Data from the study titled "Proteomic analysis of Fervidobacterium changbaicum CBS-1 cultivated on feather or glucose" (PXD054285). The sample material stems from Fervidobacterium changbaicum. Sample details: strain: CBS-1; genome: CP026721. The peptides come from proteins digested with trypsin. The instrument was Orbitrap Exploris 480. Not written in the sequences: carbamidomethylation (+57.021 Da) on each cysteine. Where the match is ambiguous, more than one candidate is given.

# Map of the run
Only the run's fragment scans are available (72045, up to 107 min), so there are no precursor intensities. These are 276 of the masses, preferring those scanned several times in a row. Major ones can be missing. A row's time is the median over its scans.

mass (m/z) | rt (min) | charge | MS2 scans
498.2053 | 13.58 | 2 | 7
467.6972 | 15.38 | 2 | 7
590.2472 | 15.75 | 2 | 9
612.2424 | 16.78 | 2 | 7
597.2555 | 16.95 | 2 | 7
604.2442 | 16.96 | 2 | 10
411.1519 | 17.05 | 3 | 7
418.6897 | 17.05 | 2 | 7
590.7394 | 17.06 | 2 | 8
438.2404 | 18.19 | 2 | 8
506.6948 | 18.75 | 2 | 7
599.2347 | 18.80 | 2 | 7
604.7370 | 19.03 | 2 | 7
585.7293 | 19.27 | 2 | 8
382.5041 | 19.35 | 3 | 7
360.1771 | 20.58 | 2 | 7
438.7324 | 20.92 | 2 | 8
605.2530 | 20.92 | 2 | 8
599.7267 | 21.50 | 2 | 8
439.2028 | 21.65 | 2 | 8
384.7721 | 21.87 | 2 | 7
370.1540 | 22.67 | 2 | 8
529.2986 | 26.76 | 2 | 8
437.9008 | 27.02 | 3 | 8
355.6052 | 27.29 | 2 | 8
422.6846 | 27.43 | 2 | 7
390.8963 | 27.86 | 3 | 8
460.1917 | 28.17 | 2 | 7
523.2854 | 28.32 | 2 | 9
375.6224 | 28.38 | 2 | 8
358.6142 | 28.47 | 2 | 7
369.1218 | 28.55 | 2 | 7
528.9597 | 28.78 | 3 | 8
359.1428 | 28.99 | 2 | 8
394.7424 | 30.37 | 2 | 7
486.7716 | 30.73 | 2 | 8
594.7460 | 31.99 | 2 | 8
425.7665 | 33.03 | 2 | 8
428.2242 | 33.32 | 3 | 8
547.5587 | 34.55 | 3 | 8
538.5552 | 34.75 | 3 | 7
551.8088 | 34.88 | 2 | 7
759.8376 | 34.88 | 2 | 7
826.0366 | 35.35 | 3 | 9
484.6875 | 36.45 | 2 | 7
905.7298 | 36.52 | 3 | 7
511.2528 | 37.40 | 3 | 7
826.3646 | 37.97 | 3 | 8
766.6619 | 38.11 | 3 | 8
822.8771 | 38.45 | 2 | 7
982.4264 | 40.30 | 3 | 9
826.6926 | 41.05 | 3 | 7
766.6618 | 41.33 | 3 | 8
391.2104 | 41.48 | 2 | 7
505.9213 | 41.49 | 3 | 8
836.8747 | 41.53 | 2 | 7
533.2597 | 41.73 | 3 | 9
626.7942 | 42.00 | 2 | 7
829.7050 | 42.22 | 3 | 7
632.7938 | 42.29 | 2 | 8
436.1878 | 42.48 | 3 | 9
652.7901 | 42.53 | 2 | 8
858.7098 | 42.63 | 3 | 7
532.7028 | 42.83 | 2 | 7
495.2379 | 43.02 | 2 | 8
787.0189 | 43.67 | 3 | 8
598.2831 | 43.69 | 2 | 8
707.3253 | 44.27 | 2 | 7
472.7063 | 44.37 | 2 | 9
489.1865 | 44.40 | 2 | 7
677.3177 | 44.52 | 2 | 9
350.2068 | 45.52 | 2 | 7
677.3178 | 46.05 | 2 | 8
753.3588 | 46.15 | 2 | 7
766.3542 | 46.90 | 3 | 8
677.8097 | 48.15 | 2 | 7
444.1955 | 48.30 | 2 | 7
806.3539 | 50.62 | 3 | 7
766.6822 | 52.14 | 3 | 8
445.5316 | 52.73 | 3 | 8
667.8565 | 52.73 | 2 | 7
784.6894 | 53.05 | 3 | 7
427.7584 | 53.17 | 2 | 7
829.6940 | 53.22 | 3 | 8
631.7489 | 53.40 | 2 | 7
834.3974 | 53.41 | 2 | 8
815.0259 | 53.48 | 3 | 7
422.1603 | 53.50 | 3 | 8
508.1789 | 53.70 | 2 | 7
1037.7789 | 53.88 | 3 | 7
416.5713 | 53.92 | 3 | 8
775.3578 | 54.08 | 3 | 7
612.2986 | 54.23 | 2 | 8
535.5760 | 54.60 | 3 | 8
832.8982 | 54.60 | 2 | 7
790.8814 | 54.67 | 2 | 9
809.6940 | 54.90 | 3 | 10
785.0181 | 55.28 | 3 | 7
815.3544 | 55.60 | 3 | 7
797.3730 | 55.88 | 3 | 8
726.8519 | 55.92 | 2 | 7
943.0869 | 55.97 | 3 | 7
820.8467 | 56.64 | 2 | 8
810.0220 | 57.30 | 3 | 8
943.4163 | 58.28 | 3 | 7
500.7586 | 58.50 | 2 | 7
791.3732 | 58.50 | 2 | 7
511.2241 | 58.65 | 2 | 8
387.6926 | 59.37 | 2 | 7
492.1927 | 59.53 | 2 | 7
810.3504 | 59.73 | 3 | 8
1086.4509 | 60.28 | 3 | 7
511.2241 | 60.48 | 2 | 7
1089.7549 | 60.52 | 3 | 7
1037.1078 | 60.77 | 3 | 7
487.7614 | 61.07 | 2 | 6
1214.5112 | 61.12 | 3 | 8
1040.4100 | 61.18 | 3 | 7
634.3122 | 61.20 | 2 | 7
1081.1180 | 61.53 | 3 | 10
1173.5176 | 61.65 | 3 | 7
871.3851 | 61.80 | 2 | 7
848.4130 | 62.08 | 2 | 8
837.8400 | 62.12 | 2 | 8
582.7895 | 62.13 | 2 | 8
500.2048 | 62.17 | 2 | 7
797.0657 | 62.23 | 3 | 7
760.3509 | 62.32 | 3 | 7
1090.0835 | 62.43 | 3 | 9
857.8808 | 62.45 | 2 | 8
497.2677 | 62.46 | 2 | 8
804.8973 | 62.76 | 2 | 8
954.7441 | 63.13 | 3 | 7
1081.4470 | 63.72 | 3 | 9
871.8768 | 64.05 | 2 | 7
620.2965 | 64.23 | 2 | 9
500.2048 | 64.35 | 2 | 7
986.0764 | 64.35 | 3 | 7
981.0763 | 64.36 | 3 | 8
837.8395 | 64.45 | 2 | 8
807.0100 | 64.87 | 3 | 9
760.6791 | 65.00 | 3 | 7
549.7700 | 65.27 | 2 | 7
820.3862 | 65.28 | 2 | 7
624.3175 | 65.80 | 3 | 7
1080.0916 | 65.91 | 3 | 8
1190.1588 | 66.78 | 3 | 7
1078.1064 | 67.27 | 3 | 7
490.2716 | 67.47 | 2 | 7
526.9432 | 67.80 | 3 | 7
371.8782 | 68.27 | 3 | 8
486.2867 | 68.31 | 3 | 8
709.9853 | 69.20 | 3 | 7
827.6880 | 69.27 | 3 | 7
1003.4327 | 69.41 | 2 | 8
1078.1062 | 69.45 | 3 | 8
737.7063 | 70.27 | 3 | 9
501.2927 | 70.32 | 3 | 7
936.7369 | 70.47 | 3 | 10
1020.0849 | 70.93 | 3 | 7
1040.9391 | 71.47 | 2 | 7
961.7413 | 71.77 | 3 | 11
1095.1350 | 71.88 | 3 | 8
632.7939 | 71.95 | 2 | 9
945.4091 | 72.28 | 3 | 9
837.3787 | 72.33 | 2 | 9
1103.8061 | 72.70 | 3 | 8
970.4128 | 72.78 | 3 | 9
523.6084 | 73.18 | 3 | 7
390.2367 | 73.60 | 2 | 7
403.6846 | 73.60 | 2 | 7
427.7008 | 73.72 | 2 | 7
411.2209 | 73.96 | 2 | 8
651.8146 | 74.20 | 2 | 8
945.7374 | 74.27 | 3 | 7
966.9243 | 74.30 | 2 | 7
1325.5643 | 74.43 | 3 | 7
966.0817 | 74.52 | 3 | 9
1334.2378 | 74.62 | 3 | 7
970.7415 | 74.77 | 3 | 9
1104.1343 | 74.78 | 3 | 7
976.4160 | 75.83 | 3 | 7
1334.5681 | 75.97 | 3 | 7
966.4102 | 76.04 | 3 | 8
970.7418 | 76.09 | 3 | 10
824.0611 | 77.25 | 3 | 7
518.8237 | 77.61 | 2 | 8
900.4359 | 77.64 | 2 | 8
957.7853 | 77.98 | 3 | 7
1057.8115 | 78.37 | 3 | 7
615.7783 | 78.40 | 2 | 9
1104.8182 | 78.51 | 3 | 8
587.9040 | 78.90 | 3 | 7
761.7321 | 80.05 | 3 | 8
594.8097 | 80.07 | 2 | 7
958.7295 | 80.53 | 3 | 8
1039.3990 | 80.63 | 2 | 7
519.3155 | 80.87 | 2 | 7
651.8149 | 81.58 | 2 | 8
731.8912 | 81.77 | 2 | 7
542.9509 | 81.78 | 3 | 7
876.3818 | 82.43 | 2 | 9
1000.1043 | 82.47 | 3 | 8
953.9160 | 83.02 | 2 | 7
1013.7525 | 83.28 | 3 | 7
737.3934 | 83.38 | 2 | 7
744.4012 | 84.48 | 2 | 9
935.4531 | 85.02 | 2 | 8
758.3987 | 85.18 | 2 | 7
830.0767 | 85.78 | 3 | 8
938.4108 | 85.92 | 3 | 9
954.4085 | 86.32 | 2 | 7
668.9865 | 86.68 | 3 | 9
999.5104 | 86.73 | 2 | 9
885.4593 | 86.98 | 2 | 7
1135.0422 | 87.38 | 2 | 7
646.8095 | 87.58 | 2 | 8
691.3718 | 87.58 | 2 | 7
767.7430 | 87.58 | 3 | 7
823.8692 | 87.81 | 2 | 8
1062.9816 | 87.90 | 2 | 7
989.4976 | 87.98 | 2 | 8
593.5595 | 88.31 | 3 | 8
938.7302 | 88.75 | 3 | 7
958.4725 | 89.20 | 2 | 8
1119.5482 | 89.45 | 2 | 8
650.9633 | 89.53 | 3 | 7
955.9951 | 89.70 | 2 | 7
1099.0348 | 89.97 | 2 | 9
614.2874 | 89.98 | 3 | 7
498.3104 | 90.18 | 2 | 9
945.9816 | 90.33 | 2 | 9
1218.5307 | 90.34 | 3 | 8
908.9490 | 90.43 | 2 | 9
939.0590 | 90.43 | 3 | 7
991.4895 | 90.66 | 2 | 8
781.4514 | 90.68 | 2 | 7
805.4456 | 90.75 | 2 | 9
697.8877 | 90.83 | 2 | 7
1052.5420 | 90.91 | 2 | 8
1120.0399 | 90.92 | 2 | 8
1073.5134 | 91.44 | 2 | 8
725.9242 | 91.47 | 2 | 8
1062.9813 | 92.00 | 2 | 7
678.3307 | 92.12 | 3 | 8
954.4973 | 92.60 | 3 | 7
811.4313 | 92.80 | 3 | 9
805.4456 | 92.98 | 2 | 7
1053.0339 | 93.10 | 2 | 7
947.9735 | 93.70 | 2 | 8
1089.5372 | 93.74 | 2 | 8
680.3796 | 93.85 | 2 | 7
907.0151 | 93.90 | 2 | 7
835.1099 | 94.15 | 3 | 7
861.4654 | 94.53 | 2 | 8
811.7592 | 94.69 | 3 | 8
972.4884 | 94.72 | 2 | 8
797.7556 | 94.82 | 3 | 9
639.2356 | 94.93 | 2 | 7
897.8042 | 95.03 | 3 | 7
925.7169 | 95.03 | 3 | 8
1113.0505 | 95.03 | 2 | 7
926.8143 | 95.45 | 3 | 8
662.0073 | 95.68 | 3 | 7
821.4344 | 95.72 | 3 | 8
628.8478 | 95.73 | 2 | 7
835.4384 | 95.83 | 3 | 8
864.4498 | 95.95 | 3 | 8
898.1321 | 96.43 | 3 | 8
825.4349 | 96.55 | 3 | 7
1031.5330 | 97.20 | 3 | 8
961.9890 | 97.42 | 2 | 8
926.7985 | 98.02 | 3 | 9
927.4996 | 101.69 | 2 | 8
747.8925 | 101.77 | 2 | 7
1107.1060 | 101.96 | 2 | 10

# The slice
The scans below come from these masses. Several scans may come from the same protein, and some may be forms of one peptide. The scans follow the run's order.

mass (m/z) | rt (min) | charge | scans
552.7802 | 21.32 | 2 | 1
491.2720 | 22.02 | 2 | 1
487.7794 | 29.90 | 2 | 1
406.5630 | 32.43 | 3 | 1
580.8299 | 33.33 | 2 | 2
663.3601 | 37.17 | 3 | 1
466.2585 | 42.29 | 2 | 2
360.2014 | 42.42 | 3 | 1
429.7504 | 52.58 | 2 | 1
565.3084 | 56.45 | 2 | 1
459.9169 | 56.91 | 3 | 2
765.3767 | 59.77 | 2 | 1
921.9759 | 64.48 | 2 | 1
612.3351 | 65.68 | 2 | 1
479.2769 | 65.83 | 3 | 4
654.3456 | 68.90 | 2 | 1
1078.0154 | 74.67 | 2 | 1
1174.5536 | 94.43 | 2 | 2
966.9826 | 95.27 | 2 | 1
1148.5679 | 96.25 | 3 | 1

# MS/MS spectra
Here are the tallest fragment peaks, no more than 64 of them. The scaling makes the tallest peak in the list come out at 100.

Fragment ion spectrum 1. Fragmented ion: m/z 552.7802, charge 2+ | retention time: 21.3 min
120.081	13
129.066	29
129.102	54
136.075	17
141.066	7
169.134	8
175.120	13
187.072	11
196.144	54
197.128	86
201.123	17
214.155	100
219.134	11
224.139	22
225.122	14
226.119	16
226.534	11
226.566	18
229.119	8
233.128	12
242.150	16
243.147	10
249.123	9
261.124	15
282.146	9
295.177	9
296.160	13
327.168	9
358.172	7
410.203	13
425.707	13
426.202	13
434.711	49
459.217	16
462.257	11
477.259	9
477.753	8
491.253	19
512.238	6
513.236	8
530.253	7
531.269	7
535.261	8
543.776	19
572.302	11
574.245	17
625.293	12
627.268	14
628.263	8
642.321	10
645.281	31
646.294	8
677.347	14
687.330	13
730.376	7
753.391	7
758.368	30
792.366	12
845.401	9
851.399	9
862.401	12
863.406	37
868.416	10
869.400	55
First choice: QIADTNKDLS - 0.99
Protein: SLH domain-containing protein (CBS1_07150, A0AAE5XC89)
Annotated peaks:
* 214.155 = a2
* 869.400 = b8-NH3
* 434.711 = b8-H2O++
* 863.406 = y8
* 224.139 = b2-H2O
* 491.253 = b9-H2O++
* 543.776 = parent-H2O++
* 201.123 = y2-H2O
* 459.217 = internal DTNK
* 242.150 = b2
* 677.347 = y6
* 225.122 = b2-NH3
* 296.160 = b3-NH3
* 410.203 = b4-H2O
* 792.366 = y7
* 625.293 = b6-H2O
* 219.134 = y2
* 187.072 = internal AD
* 462.257 = y4
* 868.416 = b8-H2O
* 243.147 = internal NK
* 295.177 = b3-H2O
* 845.401 = y8-H2O
* 229.119 = internal DL
* 358.172 = internal NKD
* 753.391 = b7-H2O
* 512.238 = b5-NH3

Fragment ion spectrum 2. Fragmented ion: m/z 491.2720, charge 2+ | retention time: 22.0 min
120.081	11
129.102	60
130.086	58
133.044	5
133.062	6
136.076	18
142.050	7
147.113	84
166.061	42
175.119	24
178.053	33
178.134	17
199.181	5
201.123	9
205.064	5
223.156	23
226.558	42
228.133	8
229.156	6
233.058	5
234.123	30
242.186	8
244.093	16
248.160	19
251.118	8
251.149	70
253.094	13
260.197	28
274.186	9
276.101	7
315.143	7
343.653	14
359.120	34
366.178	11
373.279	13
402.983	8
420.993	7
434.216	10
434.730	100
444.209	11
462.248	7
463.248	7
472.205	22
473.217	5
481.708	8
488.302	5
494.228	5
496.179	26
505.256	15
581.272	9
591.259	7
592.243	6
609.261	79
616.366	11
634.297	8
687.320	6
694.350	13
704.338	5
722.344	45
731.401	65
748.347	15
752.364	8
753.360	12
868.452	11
First choice: LHDQDIIK - 0.99
Protein: SLH domain-containing protein (CBS1_07150, A0AAE5XC89)
Annotated peaks:
* 434.730 = y7++
* 147.113 = y1
* 609.261 = b5
* 251.149 = b2
* 731.401 = y6
* 129.102 = y1-H2O
* 130.086 = y1-NH3
* 722.344 = b6
* 359.120 = internal DQD
* 260.197 = y2
* 496.179 = internal HDQD
* 223.156 = a2
* 472.205 = internal DQDI
* 244.093 = internal DQ
* 253.094 = internal HD
* 694.350 = a6
* 373.279 = y3
* 616.366 = y5
* 366.178 = b3
* 868.452 = y7
* 242.186 = y2-H2O
* 704.338 = b6-H2O
* 488.302 = y4

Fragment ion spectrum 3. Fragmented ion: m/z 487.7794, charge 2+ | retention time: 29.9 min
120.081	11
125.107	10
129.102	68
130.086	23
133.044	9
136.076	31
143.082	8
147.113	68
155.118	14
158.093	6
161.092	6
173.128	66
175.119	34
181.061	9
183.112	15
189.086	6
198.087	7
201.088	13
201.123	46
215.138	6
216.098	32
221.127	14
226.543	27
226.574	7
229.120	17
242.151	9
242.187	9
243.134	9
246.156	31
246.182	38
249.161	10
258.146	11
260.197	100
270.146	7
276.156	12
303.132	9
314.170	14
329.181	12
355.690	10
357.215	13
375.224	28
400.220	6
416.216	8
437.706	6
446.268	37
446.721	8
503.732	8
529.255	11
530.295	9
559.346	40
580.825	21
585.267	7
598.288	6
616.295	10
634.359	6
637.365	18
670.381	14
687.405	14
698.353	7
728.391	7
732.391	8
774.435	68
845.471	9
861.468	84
First choice: LSSQIAEVK - 0.99
Protein: SLH domain-containing protein (CBS1_07150, A0AAE5XC89)
Annotated peaks:
* 861.468 = y8
* 147.113 = y1
* 129.102 = y1-H2O
* 774.435 = y7
* 173.128 = a2
* 201.123 = b2
* 559.346 = y5
* 246.182 = y2
* 216.098 = internal SQ
* 375.224 = y3
* 130.086 = y1-NH3
* 229.120 = internal EV
* 183.112 = b2-H2O
* 687.405 = y6
* 670.381 = y6-NH3
* 314.170 = internal IAE
* 357.215 = y3-H2O
* 201.088 = internal AE
* 329.181 = internal SQI
* 303.132 = internal SSQ
* 242.151 = internal QI
* 416.216 = b4
* 270.146 = b3-H2O
* 198.087 = internal SQ-H2O
* 400.220 = internal SQIA

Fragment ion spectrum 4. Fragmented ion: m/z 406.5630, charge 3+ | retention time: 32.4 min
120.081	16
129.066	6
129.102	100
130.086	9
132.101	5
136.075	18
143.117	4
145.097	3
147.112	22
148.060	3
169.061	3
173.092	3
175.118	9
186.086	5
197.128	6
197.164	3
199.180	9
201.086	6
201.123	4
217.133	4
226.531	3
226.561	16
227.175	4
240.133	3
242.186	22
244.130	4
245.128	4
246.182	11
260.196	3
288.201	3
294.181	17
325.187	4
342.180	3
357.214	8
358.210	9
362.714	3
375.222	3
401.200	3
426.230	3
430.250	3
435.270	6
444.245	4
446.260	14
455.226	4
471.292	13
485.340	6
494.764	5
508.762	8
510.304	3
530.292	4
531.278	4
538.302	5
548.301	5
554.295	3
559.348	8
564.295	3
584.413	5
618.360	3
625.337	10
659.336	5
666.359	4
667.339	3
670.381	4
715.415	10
Compared with scan 3, this peptide measures about 243.12 Da heavier. The peaks in common include that scan's y1, y2, y3 and y5. Moved by the same mass: that scan's b2 to 444.245 (b4 here), b4 to 659.336 (b6 here).
First choice: KDLSSQIAEVK - 0.99
Protein: SLH domain-containing protein (CBS1_07150, A0AAE5XC89)
Annotated peaks:
* 129.102 = y1-H2O
* 147.112 = y1
* 446.260 = y4
* 246.182 = y2
* 130.086 = y1-NH3
* 559.348 = y5
* 357.214 = b3
* 659.336 = b6
* 670.381 = y6-NH3
* 244.130 = b2
* 531.278 = b5
* 444.245 = b4
* 426.230 = b4-H2O
* 375.222 = y3

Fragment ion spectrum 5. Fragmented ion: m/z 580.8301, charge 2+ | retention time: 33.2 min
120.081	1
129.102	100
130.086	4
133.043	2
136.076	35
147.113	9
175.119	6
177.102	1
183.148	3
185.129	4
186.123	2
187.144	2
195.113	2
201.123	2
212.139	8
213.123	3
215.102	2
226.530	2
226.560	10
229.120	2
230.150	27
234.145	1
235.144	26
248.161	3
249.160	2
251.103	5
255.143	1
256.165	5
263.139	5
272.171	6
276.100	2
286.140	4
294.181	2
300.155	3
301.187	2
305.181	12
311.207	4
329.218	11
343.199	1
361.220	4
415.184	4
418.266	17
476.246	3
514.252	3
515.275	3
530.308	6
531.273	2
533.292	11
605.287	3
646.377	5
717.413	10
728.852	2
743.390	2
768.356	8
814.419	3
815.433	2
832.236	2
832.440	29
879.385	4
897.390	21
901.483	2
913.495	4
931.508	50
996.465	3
First choice: TKVDAIDLGTK - 0.99
Protein: SLH domain-containing protein (CBS1_07150, A0AAE5XC89)
Annotated peaks:
* 129.102 = y1-H2O
* 931.508 = y9
* 832.440 = y8
* 230.150 = b2
* 418.266 = y4
* 305.181 = y3
* 533.292 = y5
* 329.218 = b3
* 717.413 = y7
* 147.113 = y1
* 212.139 = b2-H2O
* 530.308 = y10++
* 646.377 = y6
* 130.086 = y1-NH3
* 185.129 = internal AI
* 913.495 = b9
* 311.207 = b3-H2O
* 286.140 = internal VDA
* 415.184 = internal DAID
* 248.161 = y2
* 300.155 = internal DAI
* 213.123 = b2-NH3
* 743.390 = b7
* 201.123 = internal ID-CO
* 229.120 = internal ID
* 215.102 = internal VD
* 343.199 = internal KVD
Probably co-isolated: YVEYEDVSR (2+), giving y1 175.119, b2 263.139, y3 361.220, y4 476.246, y5 605.287, y6 768.356, y7 897.390, y8 996.465

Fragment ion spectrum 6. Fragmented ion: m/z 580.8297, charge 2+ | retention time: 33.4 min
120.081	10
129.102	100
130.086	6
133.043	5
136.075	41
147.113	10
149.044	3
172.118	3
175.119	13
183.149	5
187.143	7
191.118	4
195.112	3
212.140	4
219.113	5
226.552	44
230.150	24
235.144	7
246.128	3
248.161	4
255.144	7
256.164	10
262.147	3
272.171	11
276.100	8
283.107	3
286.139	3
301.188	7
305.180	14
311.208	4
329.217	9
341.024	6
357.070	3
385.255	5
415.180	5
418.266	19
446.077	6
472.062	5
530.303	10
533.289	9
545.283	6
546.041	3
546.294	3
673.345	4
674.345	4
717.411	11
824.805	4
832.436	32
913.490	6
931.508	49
The same precursor as scan 5 and at about the same time. Recurring here: that scan's y2, y3, y4, y5, y7, y8, y9 and y10++.
First choice: TKVDAIDLGTK - 0.99
Protein: SLH domain-containing protein (CBS1_07150, A0AAE5XC89)
Annotated peaks:
* 129.102 = y1-H2O
* 931.508 = y9
* 832.436 = y8
* 230.150 = b2
* 418.266 = y4
* 305.180 = y3
* 717.411 = y7
* 147.113 = y1
* 530.303 = y10++
* 533.289 = y5
* 329.217 = b3
* 130.086 = y1-NH3
* 913.490 = b9
* 415.180 = internal DAID
* 212.140 = b2-H2O
* 311.208 = b3-H2O
* 248.161 = y2
* 286.139 = internal VDA

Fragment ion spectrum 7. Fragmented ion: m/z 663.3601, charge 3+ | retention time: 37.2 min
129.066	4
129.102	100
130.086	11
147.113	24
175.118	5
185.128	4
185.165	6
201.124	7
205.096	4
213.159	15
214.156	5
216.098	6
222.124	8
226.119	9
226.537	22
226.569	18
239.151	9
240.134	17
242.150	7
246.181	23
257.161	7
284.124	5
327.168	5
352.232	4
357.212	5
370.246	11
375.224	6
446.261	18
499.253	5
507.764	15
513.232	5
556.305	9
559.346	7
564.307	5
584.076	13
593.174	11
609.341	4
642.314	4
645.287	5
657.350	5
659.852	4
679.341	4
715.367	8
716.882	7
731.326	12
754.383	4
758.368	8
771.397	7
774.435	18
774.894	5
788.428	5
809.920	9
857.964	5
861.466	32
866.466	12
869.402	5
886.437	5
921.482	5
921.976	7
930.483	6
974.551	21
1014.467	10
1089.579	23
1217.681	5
Against scan 4, this peptide measures about 770.39 Da heavier. The peaks in common include scan 4's y1, y2, y3, y4 and y5.
First choice: KQIADTNKDLSSQIAEVK - 0.99
Protein: SLH domain-containing protein (CBS1_07150, A0AAE5XC89)
Annotated peaks:
* 129.102 = y1-H2O
* 861.466 = y8
* 147.113 = y1
* 246.181 = y2
* 1089.579 = y10
* 974.551 = y9
* 774.435 = y7
* 446.261 = y4
* 240.134 = b2-NH3
* 507.764 = b9++
* 866.466 = y16++
* 370.246 = b3
* 130.086 = y1-NH3
* 556.305 = b5
* 809.920 = y15++
* 239.151 = b2-H2O
* 715.367 = b13++
* 771.397 = b7
* 559.346 = y5
* 201.124 = internal LS
* 921.976 = y17-NH3++
* 257.161 = b2
* 242.150 = internal QI
* 716.882 = y13++
* 930.483 = y17++
* 216.098 = internal TN
* 375.224 = y3
* 921.482 = b17++
* 214.156 = internal QI-CO
* 499.253 = b9-NH3++
* 1217.681 = y11
* 564.307 = b10++
* 357.212 = y3-H2O
* 657.350 = b6
* 352.232 = b3-H2O
* 754.383 = b7-NH3
* 609.341 = y11++
* 185.128 = internal IA

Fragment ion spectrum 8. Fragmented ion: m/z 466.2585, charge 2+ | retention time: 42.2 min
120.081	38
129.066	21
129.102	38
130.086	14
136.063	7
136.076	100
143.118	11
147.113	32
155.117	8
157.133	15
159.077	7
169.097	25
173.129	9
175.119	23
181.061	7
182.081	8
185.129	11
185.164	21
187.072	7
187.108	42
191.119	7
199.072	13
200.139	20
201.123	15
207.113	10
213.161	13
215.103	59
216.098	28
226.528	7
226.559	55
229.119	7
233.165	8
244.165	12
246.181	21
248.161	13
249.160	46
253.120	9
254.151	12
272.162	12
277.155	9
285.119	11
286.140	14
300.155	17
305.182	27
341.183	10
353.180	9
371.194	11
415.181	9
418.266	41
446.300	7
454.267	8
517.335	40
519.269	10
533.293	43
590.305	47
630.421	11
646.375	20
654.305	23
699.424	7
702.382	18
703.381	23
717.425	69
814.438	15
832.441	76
Compared with scan 6, this peptide measures about 229.14 Da lighter. Recurring here: scan 6's y1, y2, y3, y4, y5 and y8.
First choice: VDAIDLGTK - 0.99
Protein: SLH domain-containing protein (CBS1_07150, A0AAE5XC89)
Annotated peaks:
* 832.441 = y8
* 215.103 = b2
* 533.293 = y5
* 187.108 = a2
* 418.266 = y4
* 129.102 = y1-H2O
* 147.113 = y1
* 305.182 = y3
* 646.375 = y6
* 300.155 = internal DAI
* 201.123 = y4-NH3++
* 814.438 = y8-H2O
* 286.140 = b3
* 130.086 = y1-NH3
* 248.161 = y2
* 254.151 = internal LGT-H2O
* 272.162 = internal LGT
* 415.181 = internal DAID

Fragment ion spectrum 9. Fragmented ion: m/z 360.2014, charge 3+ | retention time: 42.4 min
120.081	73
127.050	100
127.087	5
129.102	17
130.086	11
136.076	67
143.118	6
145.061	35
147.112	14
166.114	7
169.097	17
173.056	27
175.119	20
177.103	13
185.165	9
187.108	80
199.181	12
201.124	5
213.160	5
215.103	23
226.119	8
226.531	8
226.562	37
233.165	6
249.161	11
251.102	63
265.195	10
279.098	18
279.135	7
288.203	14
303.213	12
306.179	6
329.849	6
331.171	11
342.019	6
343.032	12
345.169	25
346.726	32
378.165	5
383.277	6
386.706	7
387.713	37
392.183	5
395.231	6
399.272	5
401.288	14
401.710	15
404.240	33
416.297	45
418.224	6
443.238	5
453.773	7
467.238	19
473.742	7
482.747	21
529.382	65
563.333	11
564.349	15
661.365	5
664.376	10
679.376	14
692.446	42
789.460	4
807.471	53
First choice: GDVDYLLRK - 0.99
Protein: SLH domain-containing protein (CBS1_07150, A0AAE5XC89)
Annotated peaks:
* 136.076 = immonium Y
* 529.382 = y4
* 807.471 = y6
* 416.297 = y3
* 692.446 = y5
* 145.061 = a2
* 404.240 = y6++
* 346.726 = y5++
* 173.056 = b2
* 129.102 = y1-H2O
* 147.112 = y1
* 303.213 = y2
* 130.086 = y1-NH3
* 265.195 = y4++
* 453.773 = y7++
* 383.277 = internal LLR
* 395.231 = y6-H2O++
* 399.272 = y3-NH3
* 378.165 = internal VDY
* 392.183 = internal DYL
* 789.460 = y6-H2O

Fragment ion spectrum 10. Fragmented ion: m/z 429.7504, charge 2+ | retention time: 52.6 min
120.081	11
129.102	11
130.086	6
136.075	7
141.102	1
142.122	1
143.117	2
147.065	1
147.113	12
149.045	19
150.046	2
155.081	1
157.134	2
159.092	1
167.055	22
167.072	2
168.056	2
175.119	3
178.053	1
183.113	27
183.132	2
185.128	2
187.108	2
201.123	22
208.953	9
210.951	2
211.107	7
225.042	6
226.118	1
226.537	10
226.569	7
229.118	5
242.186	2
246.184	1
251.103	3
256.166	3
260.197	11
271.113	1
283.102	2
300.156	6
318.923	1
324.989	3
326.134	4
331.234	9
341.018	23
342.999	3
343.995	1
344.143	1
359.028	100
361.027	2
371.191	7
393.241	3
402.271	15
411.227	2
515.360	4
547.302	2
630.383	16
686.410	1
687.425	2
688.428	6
First choice: EVDLAALK - 0.99
Protein: SLH domain-containing protein (CBS1_07150, A0AAE5XC89)
Annotated peaks:
* 201.123 = a2
* 630.383 = y6
* 402.271 = y4
* 147.113 = y1
* 129.102 = y1-H2O
* 260.197 = y2
* 331.234 = y3
* 371.191 = internal DLAA
* 211.107 = b2-H2O
* 300.156 = internal DLA
* 130.086 = y1-NH3
* 229.118 = b2
* 515.360 = y5
* 326.134 = b3-H2O
* 256.166 = internal LAA
* 242.186 = y2-H2O
* 344.143 = b3

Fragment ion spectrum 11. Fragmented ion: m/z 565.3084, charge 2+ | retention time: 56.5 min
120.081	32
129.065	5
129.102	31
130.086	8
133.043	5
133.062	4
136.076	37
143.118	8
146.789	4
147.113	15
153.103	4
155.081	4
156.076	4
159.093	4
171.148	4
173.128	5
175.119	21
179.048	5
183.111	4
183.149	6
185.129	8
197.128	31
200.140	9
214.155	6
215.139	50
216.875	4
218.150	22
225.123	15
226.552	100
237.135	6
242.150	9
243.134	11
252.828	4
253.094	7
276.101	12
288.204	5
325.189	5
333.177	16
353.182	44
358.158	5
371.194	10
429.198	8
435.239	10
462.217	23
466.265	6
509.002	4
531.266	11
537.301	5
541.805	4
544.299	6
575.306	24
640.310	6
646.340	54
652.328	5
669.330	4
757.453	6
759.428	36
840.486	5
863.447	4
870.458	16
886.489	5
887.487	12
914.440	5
First choice: ELQIALEDAK - 0.99
Protein: SLH domain-containing protein (CBS1_07150, A0AAE5XC89)
Annotated peaks:
* 646.340 = y6
* 215.139 = a2
* 353.182 = b3-H2O
* 759.428 = y7
* 129.102 = y1-H2O
* 575.306 = y5
* 462.217 = y4
* 218.150 = y2
* 333.177 = y3
* 870.458 = y8-NH3
* 225.123 = b2-H2O
* 147.113 = y1
* 887.487 = y8
* 243.134 = b2
* 371.194 = b3
* 435.239 = y8-H2O++
* 242.150 = internal LQ
* 200.140 = y2-H2O
* 130.086 = y1-NH3
* 429.198 = internal ALED
* 185.129 = internal IA
* 466.265 = b4-H2O
* 214.155 = internal LQ-CO
* 537.301 = b5-H2O

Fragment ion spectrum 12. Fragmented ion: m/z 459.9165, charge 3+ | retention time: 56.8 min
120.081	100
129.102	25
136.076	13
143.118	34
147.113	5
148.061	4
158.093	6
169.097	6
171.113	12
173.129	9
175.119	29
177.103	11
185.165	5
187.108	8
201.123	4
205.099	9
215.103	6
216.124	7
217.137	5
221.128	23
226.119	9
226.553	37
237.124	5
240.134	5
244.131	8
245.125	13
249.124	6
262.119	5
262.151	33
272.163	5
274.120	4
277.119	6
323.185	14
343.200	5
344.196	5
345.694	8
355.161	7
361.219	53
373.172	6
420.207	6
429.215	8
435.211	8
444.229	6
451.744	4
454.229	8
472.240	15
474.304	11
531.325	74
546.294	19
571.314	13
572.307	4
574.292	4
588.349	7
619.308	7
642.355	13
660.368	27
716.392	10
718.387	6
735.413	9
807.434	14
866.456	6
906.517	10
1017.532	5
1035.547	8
First choice: VDKEVFEGLVSR - 0.99
Protein: SLH domain-containing protein (CBS1_07150, A0AAE5XC89)
Annotated peaks:
* 120.081 = immonium F
* 531.325 = y5
* 361.219 = y3
* 143.118 = internal GL-CO
* 262.151 = y2
* 175.119 = y1
* 660.368 = y6
* 472.240 = b4
* 807.434 = y7
* 571.314 = b5
* 642.355 = y6-H2O
* 245.125 = y2-NH3
* 171.113 = internal GL
* 474.304 = y4
* 454.229 = b4-H2O
* 1035.547 = y9
* 244.131 = internal DK
* 187.108 = a2
* 355.161 = internal DKE-H2O
* 249.124 = internal FE-CO
* 373.172 = internal DKE
* 158.093 = y1-NH3
* 277.119 = internal FE
* 215.103 = b2
* 1017.532 = b9
* 343.200 = b3
* 344.196 = y3-NH3

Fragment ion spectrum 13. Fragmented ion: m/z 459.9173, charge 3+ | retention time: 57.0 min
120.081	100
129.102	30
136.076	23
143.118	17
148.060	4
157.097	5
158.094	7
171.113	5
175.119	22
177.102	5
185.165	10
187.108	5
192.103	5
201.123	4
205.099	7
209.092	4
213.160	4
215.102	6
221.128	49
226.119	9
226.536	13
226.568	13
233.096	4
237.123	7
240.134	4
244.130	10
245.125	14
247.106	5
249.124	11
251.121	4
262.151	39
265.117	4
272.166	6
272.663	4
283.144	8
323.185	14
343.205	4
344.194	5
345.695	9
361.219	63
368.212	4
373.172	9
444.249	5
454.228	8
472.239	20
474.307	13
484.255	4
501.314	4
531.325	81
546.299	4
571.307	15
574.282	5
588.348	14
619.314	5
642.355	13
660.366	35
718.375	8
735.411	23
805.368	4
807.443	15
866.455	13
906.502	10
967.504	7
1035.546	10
The same precursor as scan 12 and at about the same time. Recurring here: scan 12's b5, y1, y2, y3, y4, y5, y6 and y9.
First choice: VDKEVFEGLVSR - 0.99
Protein: SLH domain-containing protein (CBS1_07150, A0AAE5XC89)
Annotated peaks:
* 120.081 = immonium F
* 531.325 = y5
* 361.219 = y3
* 262.151 = y2
* 660.366 = y6
* 175.119 = y1
* 472.239 = b4
* 143.118 = internal GL-CO
* 571.307 = b5
* 245.125 = y2-NH3
* 474.307 = y4
* 642.355 = y6-H2O
* 244.130 = internal DK
* 906.502 = y8
* 185.165 = internal LV-CO
* 1035.546 = y9
* 373.172 = internal DKE
* 718.375 = b6
* 454.228 = b4-H2O
* 158.094 = y1-NH3
* 215.102 = b2
* 344.194 = y3-NH3
* 171.113 = internal GL
* 187.108 = a2
* 343.205 = y3-H2O
* 213.160 = internal LV

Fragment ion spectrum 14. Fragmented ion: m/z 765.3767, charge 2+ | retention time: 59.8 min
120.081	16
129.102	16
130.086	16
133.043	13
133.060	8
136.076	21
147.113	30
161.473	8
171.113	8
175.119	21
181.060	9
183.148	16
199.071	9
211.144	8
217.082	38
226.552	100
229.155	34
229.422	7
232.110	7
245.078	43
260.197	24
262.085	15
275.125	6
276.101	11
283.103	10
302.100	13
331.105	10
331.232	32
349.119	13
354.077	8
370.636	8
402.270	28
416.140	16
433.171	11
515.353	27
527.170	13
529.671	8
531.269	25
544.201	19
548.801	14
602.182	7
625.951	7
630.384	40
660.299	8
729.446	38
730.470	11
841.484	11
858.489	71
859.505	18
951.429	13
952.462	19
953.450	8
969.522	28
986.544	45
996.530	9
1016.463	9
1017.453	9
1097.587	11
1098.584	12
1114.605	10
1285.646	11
Relative to scan 10, the neutral mass is about 671.25 Da heavier. The peaks in common include scan 10's y1, y2, y3, y4, y5 and y6.
First choice: DEGNQQEVDLAALK - 0.99
Protein: SLH domain-containing protein (CBS1_07150, A0AAE5XC89)
Annotated peaks:
* 858.489 = y8
* 986.544 = y9
* 245.078 = b2
* 630.384 = y6
* 729.446 = y7
* 217.082 = a2
* 331.232 = y3
* 147.113 = y1
* 969.522 = y9-NH3
* 402.270 = y4
* 515.353 = y5
* 260.197 = y2
* 544.201 = b5
* 129.102 = y1-H2O
* 130.086 = y1-NH3
* 416.140 = b4
* 548.801 = y10-H2O++
* 527.170 = b5-NH3
* 302.100 = b3
* 1098.584 = y10-NH3 13C
* 1097.587 = y10-NH3
* 1114.605 = y10

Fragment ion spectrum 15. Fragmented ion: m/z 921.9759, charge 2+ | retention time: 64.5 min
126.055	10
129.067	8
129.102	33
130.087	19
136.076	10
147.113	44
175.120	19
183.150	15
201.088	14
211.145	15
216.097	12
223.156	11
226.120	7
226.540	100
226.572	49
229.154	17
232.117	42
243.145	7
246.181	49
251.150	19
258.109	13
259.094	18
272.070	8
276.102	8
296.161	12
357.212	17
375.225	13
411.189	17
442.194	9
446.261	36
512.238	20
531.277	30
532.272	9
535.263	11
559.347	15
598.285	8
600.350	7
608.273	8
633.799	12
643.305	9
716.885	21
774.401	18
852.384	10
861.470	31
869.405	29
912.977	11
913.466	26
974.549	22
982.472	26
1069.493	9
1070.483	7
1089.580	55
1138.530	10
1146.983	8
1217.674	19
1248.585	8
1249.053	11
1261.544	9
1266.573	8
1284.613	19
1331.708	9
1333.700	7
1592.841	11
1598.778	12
Against scan 7, this peptide measures about 145.12 Da lighter. The peaks in common include scan 7's y3, y4, y5, y8, y9, y10, y11 and y13++. Moved by the same mass: that scan's b5 to 411.189 (b4 here), b6 to 512.238 (b5 here).
First choice: [Gln->pyro-Glu]-QIADTNKDLSSQIAEVK - 0.99
Protein: SLH domain-containing protein (CBS1_07150, A0AAE5XC89)
Annotated peaks:
* 1089.580 = y10
* 246.181 = y2
* 147.113 = y1
* 446.261 = y4
* 129.102 = y1-H2O
* 861.470 = y8
* 869.405 = b8
* 913.466 = parent-NH3++
* 974.549 = y9
* 716.885 = y13++
* 512.238 = b5
* 1217.674 = y11
* 1284.613 = b12
* 130.087 = y1-NH3
* 774.401 = y14++
* 229.154 = y2-NH3
* 411.189 = b4
* 357.212 = y3-H2O
* 559.347 = y5
* 201.088 = internal AE
* 375.225 = y3
* 216.097 = internal TN
* 296.161 = b3
* 633.799 = b12-H2O++
* 535.263 = b10++
* 912.977 = parent-H2O++
* 1138.530 = b11-H2O
* 852.384 = b8-NH3
* 1331.708 = y12
* 608.273 = b6-H2O
* 243.145 = internal NK

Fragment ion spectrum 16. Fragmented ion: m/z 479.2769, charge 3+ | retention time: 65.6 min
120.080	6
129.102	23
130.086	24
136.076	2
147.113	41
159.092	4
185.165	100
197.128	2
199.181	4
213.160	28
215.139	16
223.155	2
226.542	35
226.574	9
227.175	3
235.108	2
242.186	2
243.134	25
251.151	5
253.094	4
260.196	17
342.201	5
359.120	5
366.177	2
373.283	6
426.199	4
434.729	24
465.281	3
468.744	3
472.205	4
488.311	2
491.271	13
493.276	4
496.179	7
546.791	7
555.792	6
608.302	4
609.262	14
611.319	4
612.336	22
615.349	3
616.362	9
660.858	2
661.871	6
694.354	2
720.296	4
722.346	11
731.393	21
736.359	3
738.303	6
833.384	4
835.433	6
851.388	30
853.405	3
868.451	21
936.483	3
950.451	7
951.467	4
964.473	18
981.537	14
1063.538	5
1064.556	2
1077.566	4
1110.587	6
Compared with scan 2, this peptide measures about 454.28 Da heavier. Shared peaks include that scan's y1, y2, y3, y4, y5, y6, y7 and y7++. Moved by the same mass: that scan's b5 to 1063.538 (b9 here).
First choice: LVLELHDQDIIK - 0.99
Protein: SLH domain-containing protein (CBS1_07150, A0AAE5XC89)
Annotated peaks:
* 185.165 = a2
* 147.113 = y1
* 213.160 = b2
* 243.134 = internal LE
* 434.729 = y7++
* 130.086 = y1-NH3
* 129.102 = y1-H2O
* 612.336 = y10++
* 868.451 = y7
* 731.393 = y6
* 260.196 = y2
* 215.139 = internal LE-CO
* 981.537 = y8
* 491.271 = y8++
* 616.362 = y5
* 496.179 = internal HDQD
* 546.791 = y9-H2O++
* 1110.587 = y9
* 555.792 = y9++
* 373.283 = y3
* 661.871 = y11++
* 251.151 = internal LH
* 359.120 = internal DQD
* 1063.538 = b9
* 342.201 = internal VLE
* 199.181 = internal II-CO
* 493.276 = internal LELH
* 472.205 = internal DQDI
* 253.094 = internal HD
* 227.175 = internal II
* 223.155 = internal LH-CO
* 242.186 = y2-H2O
* 488.311 = y4
* 366.177 = internal LHD

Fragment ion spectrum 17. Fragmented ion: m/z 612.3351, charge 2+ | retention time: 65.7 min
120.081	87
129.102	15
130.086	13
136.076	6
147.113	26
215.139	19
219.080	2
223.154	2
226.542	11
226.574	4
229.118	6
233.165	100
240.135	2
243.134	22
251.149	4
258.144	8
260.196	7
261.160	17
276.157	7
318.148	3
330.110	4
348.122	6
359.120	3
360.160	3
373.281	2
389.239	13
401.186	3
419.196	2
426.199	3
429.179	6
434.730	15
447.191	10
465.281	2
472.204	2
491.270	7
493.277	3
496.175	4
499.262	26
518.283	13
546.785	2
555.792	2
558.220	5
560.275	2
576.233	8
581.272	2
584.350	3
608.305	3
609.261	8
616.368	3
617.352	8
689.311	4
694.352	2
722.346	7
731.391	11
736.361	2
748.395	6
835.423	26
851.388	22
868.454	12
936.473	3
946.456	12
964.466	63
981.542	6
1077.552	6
Compared with scan 16, this peptide measures about 212.15 Da lighter. Shared peaks include that scan's y3, y5, y6, y7, y7++, y8, y8++ and y9++. Shifted by that mass: that scan's b9 to 851.388 (b7 here).
First choice: LELHDQDIIK - 0.99
Protein: SLH domain-containing protein (CBS1_07150, A0AAE5XC89)
Annotated peaks:
* 964.466 = b8
* 147.113 = y1
* 243.134 = b2
* 851.388 = b7
* 215.139 = a2
* 129.102 = y1-H2O
* 434.730 = y7++
* 130.086 = y1-NH3
* 946.456 = b8-H2O
* 868.454 = y7
* 731.391 = y6
* 260.196 = y2
* 491.270 = y8++
* 1077.552 = b9
* 981.542 = y8
* 496.175 = internal HDQD
* 359.120 = internal DQD
* 608.305 = b5
* 616.368 = y5
* 936.473 = a8
* 493.277 = b4
* 426.199 = b7++
* 546.785 = y9-H2O++
* 373.281 = y3
* 465.281 = a4
* 472.204 = internal DQDI
* 555.792 = y9++
* 736.361 = b6

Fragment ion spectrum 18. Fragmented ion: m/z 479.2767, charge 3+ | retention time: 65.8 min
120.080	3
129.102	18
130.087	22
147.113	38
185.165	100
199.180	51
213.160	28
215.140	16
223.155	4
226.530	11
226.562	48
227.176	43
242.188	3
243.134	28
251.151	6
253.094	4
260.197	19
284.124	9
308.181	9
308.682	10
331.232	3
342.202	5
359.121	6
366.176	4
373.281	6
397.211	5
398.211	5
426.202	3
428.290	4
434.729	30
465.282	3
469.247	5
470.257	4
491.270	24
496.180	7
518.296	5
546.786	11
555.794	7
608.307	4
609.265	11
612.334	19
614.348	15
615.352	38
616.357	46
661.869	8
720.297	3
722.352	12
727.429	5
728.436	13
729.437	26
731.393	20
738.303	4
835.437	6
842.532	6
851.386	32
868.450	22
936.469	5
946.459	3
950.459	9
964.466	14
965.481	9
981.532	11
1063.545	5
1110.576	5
Same precursor as scan 16 and at about the same time. Shared peaks include scan 16's y7, y7++, y8, y8++, y9, y9++, y10++ and y11++.
First choice: LVLELHDQDIIK - 0.99
Protein: SLH domain-containing protein (CBS1_07150, A0AAE5XC89)
Annotated peaks:
* 185.165 = a2
* 199.180 = internal II-CO
* 227.176 = internal II
* 147.113 = y1
* 434.729 = y7++
* 213.160 = b2
* 243.134 = internal LE
* 491.270 = y8++
* 130.087 = y1-NH3
* 868.450 = y7
* 731.393 = y6
* 260.197 = y2
* 612.334 = y10++
* 129.102 = y1-H2O
* 215.140 = internal LE-CO
* 981.532 = y8
* 546.786 = y9-H2O++
* 308.682 = y5++
* 661.869 = y11++
* 555.794 = y9++
* 496.180 = internal HDQD
* 251.151 = internal LH
* 359.121 = internal DQD
* 373.281 = y3
* 1110.576 = y9
* 342.202 = internal VLE
* 1063.545 = b9
* 366.176 = internal LHD
* 223.155 = internal LH-CO
* 470.257 = internal QDII
* 253.094 = internal HD
* 242.188 = y2-H2O

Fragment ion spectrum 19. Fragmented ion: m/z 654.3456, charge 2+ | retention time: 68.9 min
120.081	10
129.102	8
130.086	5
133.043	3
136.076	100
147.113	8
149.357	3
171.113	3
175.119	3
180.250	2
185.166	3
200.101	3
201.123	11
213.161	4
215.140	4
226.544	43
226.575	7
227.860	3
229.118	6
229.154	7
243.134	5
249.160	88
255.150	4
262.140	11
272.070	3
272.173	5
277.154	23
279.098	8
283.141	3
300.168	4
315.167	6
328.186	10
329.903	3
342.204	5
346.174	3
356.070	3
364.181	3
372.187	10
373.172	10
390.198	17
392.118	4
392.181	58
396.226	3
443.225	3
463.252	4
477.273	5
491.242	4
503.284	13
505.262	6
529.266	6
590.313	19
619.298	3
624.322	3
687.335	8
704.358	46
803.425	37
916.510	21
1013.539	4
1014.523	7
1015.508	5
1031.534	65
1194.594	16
First choice: LYDLVNSLQDK - 0.50; LYDLVNSIQDK - 0.50
Protein: SLH domain-containing protein (CBS1_07150, A0AAE5XC89)
Annotated peaks for the leading candidate:
* 136.076 = immonium Y
* 249.160 = a2
* 1031.534 = y9
* 392.181 = b3
* 704.358 = y6
* 803.425 = y7
* 277.154 = b2
* 916.510 = y8
* 590.313 = y5
* 390.198 = y3
* 1194.594 = y10
* 503.284 = y4
* 201.123 = internal SL
* 262.140 = y2
* 373.172 = y3-NH3
* 328.186 = internal DLV
* 372.187 = y3-H2O
* 279.098 = internal YD
* 129.102 = y1-H2O
* 147.113 = y1
* 687.335 = y6-NH3
* 229.118 = internal DL
* 315.167 = internal NSL
* 505.262 = b4
* 477.273 = a4
* 130.086 = y1-NH3
* 213.161 = internal LV
* 185.166 = internal LV-CO
* 443.225 = internal NSLQ

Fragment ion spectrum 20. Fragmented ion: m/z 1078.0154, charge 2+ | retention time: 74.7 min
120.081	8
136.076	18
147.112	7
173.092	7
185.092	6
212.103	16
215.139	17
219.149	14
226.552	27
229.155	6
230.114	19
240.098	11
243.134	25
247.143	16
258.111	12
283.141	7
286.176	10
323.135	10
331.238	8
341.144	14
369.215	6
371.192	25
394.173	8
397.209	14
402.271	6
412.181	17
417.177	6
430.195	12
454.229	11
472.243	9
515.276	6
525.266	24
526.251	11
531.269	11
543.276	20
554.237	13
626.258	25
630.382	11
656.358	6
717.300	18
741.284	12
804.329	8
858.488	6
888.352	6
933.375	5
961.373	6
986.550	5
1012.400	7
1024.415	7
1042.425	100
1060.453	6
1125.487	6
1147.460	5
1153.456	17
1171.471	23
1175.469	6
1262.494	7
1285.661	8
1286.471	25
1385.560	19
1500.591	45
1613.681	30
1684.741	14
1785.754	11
Against scan 14, the neutral mass is about 625.28 Da heavier. Recurring here: that scan's y1, y3, y4, y6, y8 and y9.
First choice: FVYTDDEGNQQEVDLAALK - 0.90
Protein: SLH domain-containing protein (CBS1_07150, A0AAE5XC89)
Annotated peaks:
* 136.076 = immonium Y
* 247.143 = b2
* 219.149 = a2
* 630.382 = y6
* 120.081 = immonium F
* 331.238 = y3
* 1285.661 = y12
* 147.112 = y1
* 402.271 = y4
* 858.488 = y8
* 986.550 = y9

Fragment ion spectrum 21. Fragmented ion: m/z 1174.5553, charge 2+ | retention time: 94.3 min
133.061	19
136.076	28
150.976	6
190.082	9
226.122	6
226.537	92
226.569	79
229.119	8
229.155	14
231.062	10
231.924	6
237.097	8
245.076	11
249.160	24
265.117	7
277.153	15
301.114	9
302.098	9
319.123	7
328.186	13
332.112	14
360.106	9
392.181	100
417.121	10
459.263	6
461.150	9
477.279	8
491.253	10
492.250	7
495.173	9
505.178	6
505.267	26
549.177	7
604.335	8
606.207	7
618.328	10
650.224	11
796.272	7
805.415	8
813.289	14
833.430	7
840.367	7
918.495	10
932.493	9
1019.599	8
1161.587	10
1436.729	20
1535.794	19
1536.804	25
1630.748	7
First choice: LYDLVNSLQDKFVYTDDEGN - 0.99
Protein: SLH domain-containing protein (CBS1_07150, A0AAE5XC89)
Annotated peaks:
* 392.181 = b3
* 136.076 = immonium Y
* 505.267 = b4
* 1536.804 = b13 13C
* 249.160 = a2
* 1436.729 = b12
* 1535.794 = b13
* 133.061 = y1
* 277.153 = b2
* 813.289 = y7
* 328.186 = internal DLV
* 245.076 = internal DE
* 650.224 = y6
* 491.253 = internal YDLV
* 1161.587 = b10
* 918.495 = b8
* 231.062 = internal DD
* 417.121 = y4-NH3
* 461.150 = internal TDDE
* 495.173 = internal YTDD
* 360.106 = internal DDE
* 301.114 = y3-H2O
* 302.098 = y3-NH3
* 190.082 = y2
* 805.415 = b7
* 604.335 = b5
* 229.119 = internal DL
* 1630.748 = y14
* 265.117 = internal YT
* 549.177 = y5
* 796.272 = y7-NH3
* 319.123 = y3

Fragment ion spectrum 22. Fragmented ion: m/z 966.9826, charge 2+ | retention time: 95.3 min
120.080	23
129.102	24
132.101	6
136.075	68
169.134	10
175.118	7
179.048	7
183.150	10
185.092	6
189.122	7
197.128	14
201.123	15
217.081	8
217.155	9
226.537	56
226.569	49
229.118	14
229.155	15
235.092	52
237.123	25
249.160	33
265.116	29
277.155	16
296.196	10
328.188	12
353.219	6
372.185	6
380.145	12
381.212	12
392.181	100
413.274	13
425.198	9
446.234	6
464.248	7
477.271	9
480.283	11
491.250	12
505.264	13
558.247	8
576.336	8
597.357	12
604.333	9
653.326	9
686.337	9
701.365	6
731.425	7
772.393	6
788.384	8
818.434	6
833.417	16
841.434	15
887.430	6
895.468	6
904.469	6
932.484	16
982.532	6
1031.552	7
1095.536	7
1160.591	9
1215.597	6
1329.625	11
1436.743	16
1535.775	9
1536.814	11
Relative to scan 21, the neutral mass is about 415.15 Da lighter. Recurring here: scan 21's b2, b3, b4, b5 and b12. Shifted by that mass: that scan's y14 to 1215.597 (y10 here).
First choice: LYDLVNSLQDKFVYTD - 0.99
Protein: SLH domain-containing protein (CBS1_07150, A0AAE5XC89)
Annotated peaks:
* 392.181 = b3
* 136.075 = immonium Y
* 235.092 = y2
* 249.160 = a2
* 120.080 = immonium F
* 1436.743 = b12
* 277.155 = b2
* 841.434 = b14-NH3++
* 201.123 = internal SL
* 229.118 = internal DL
* 505.264 = b4
* 380.145 = y3-H2O
* 328.188 = internal DLV
* 491.250 = internal YDLV
* 1329.625 = y11
* 477.271 = a4
* 604.333 = b5
* 576.336 = a5
* 788.384 = b7-NH3
* 217.081 = y2-H2O
* 772.393 = y6
* 1215.597 = y10
* 372.185 = internal QDK

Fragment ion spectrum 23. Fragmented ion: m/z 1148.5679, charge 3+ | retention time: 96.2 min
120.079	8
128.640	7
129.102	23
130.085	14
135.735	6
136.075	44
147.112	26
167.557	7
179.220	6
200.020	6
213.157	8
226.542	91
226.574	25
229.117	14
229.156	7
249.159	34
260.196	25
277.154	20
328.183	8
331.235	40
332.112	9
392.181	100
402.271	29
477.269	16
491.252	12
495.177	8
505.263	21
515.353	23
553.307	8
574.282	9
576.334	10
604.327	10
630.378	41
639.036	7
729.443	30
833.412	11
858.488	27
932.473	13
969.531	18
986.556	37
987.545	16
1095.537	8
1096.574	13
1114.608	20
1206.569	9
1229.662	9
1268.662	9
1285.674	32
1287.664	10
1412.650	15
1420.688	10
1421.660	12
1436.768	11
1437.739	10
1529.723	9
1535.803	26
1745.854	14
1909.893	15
Compared with scan 21, this peptide measures about 1095.59 Da heavier. Shared peaks include that scan's b2, b3, b4, b5 and b13. Shifted by that mass: that scan's y2 to 1285.674 (y12 here).
First choice: LYDLVNSLQDKFVYTDDEGNQQEVDLAALK - 0.99
Protein: SLH domain-containing protein (CBS1_07150, A0AAE5XC89)
Annotated peaks:
* 392.181 = b3
* 136.075 = immonium Y
* 630.378 = y6
* 331.235 = y3
* 986.556 = y9
* 249.159 = a2
* 1285.674 = y12
* 729.443 = y7
* 402.271 = y4
* 858.488 = y8
* 1535.803 = b13
* 147.112 = y1
* 260.196 = y2
* 129.102 = y1-H2O
* 515.353 = y5
* 505.263 = b4
* 1114.608 = y10
* 277.154 = b2
* 969.531 = y9-NH3
* 477.269 = a4
* 229.117 = internal DL
* 130.085 = y1-NH3
* 491.252 = internal YDLV
* 604.327 = b5
* 1420.688 = y25++
* 576.334 = a5
* 1268.662 = y12-NH3
* 1529.723 = y14
* 213.157 = internal LV
* 120.079 = immonium F
* 328.183 = internal DLV

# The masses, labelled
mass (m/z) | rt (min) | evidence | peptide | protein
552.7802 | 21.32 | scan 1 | QIADTNKDLS | SLH domain-containing protein (A0AAE5XC89)
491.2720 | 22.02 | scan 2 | LHDQDIIK | SLH domain-containing protein (A0AAE5XC89)
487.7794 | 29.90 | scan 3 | LSSQIAEVK | SLH domain-containing protein (A0AAE5XC89)
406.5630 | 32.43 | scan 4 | KDLSSQIAEVK | SLH domain-containing protein (A0AAE5XC89)
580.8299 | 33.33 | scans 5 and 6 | TKVDAIDLGTK | SLH domain-containing protein (A0AAE5XC89)
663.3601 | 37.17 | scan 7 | KQIADTNKDLSSQIAEVK | SLH domain-containing protein (A0AAE5XC89)
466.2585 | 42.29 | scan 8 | VDAIDLGTK | SLH domain-containing protein (A0AAE5XC89)
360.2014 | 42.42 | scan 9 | GDVDYLLRK | SLH domain-containing protein (A0AAE5XC89)
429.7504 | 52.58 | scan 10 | EVDLAALK | SLH domain-containing protein (A0AAE5XC89)
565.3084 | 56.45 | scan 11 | ELQIALEDAK | SLH domain-containing protein (A0AAE5XC89)
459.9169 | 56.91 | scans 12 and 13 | VDKEVFEGLVSR | SLH domain-containing protein (A0AAE5XC89)
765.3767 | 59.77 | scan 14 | DEGNQQEVDLAALK | SLH domain-containing protein (A0AAE5XC89)
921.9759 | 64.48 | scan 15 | [Gln->pyro-Glu]-QIADTNKDLSSQIAEVK | SLH domain-containing protein (A0AAE5XC89)
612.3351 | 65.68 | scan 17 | LELHDQDIIK | SLH domain-containing protein (A0AAE5XC89)
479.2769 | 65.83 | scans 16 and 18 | LVLELHDQDIIK | SLH domain-containing protein (A0AAE5XC89)
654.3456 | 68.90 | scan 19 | LYDLVNSLQDK (I or L uncertain) | SLH domain-containing protein (A0AAE5XC89)
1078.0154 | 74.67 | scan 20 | FVYTDDEGNQQEVDLAALK | SLH domain-containing protein (A0AAE5XC89)
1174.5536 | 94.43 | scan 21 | LYDLVNSLQDKFVYTDDEGN | SLH domain-containing protein (A0AAE5XC89)
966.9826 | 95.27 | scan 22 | LYDLVNSLQDKFVYTD | SLH domain-containing protein (A0AAE5XC89)
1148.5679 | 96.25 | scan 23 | LYDLVNSLQDKFVYTDDEGNQQEVDLAALK | SLH domain-containing protein (A0AAE5XC89)

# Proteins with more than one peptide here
- Scans 1, 2, 3, 4, 5, 6, 7, 8, 9, 10, 11, 12, 13, 14, 15, 16, 17, 18, 19, 20, 21, 22 and 23: 20 peptides of SLH domain-containing protein (CBS1_07150, A0AAE5XC89). These scans cover residues 112-163 and 181-229 of its 448 residues.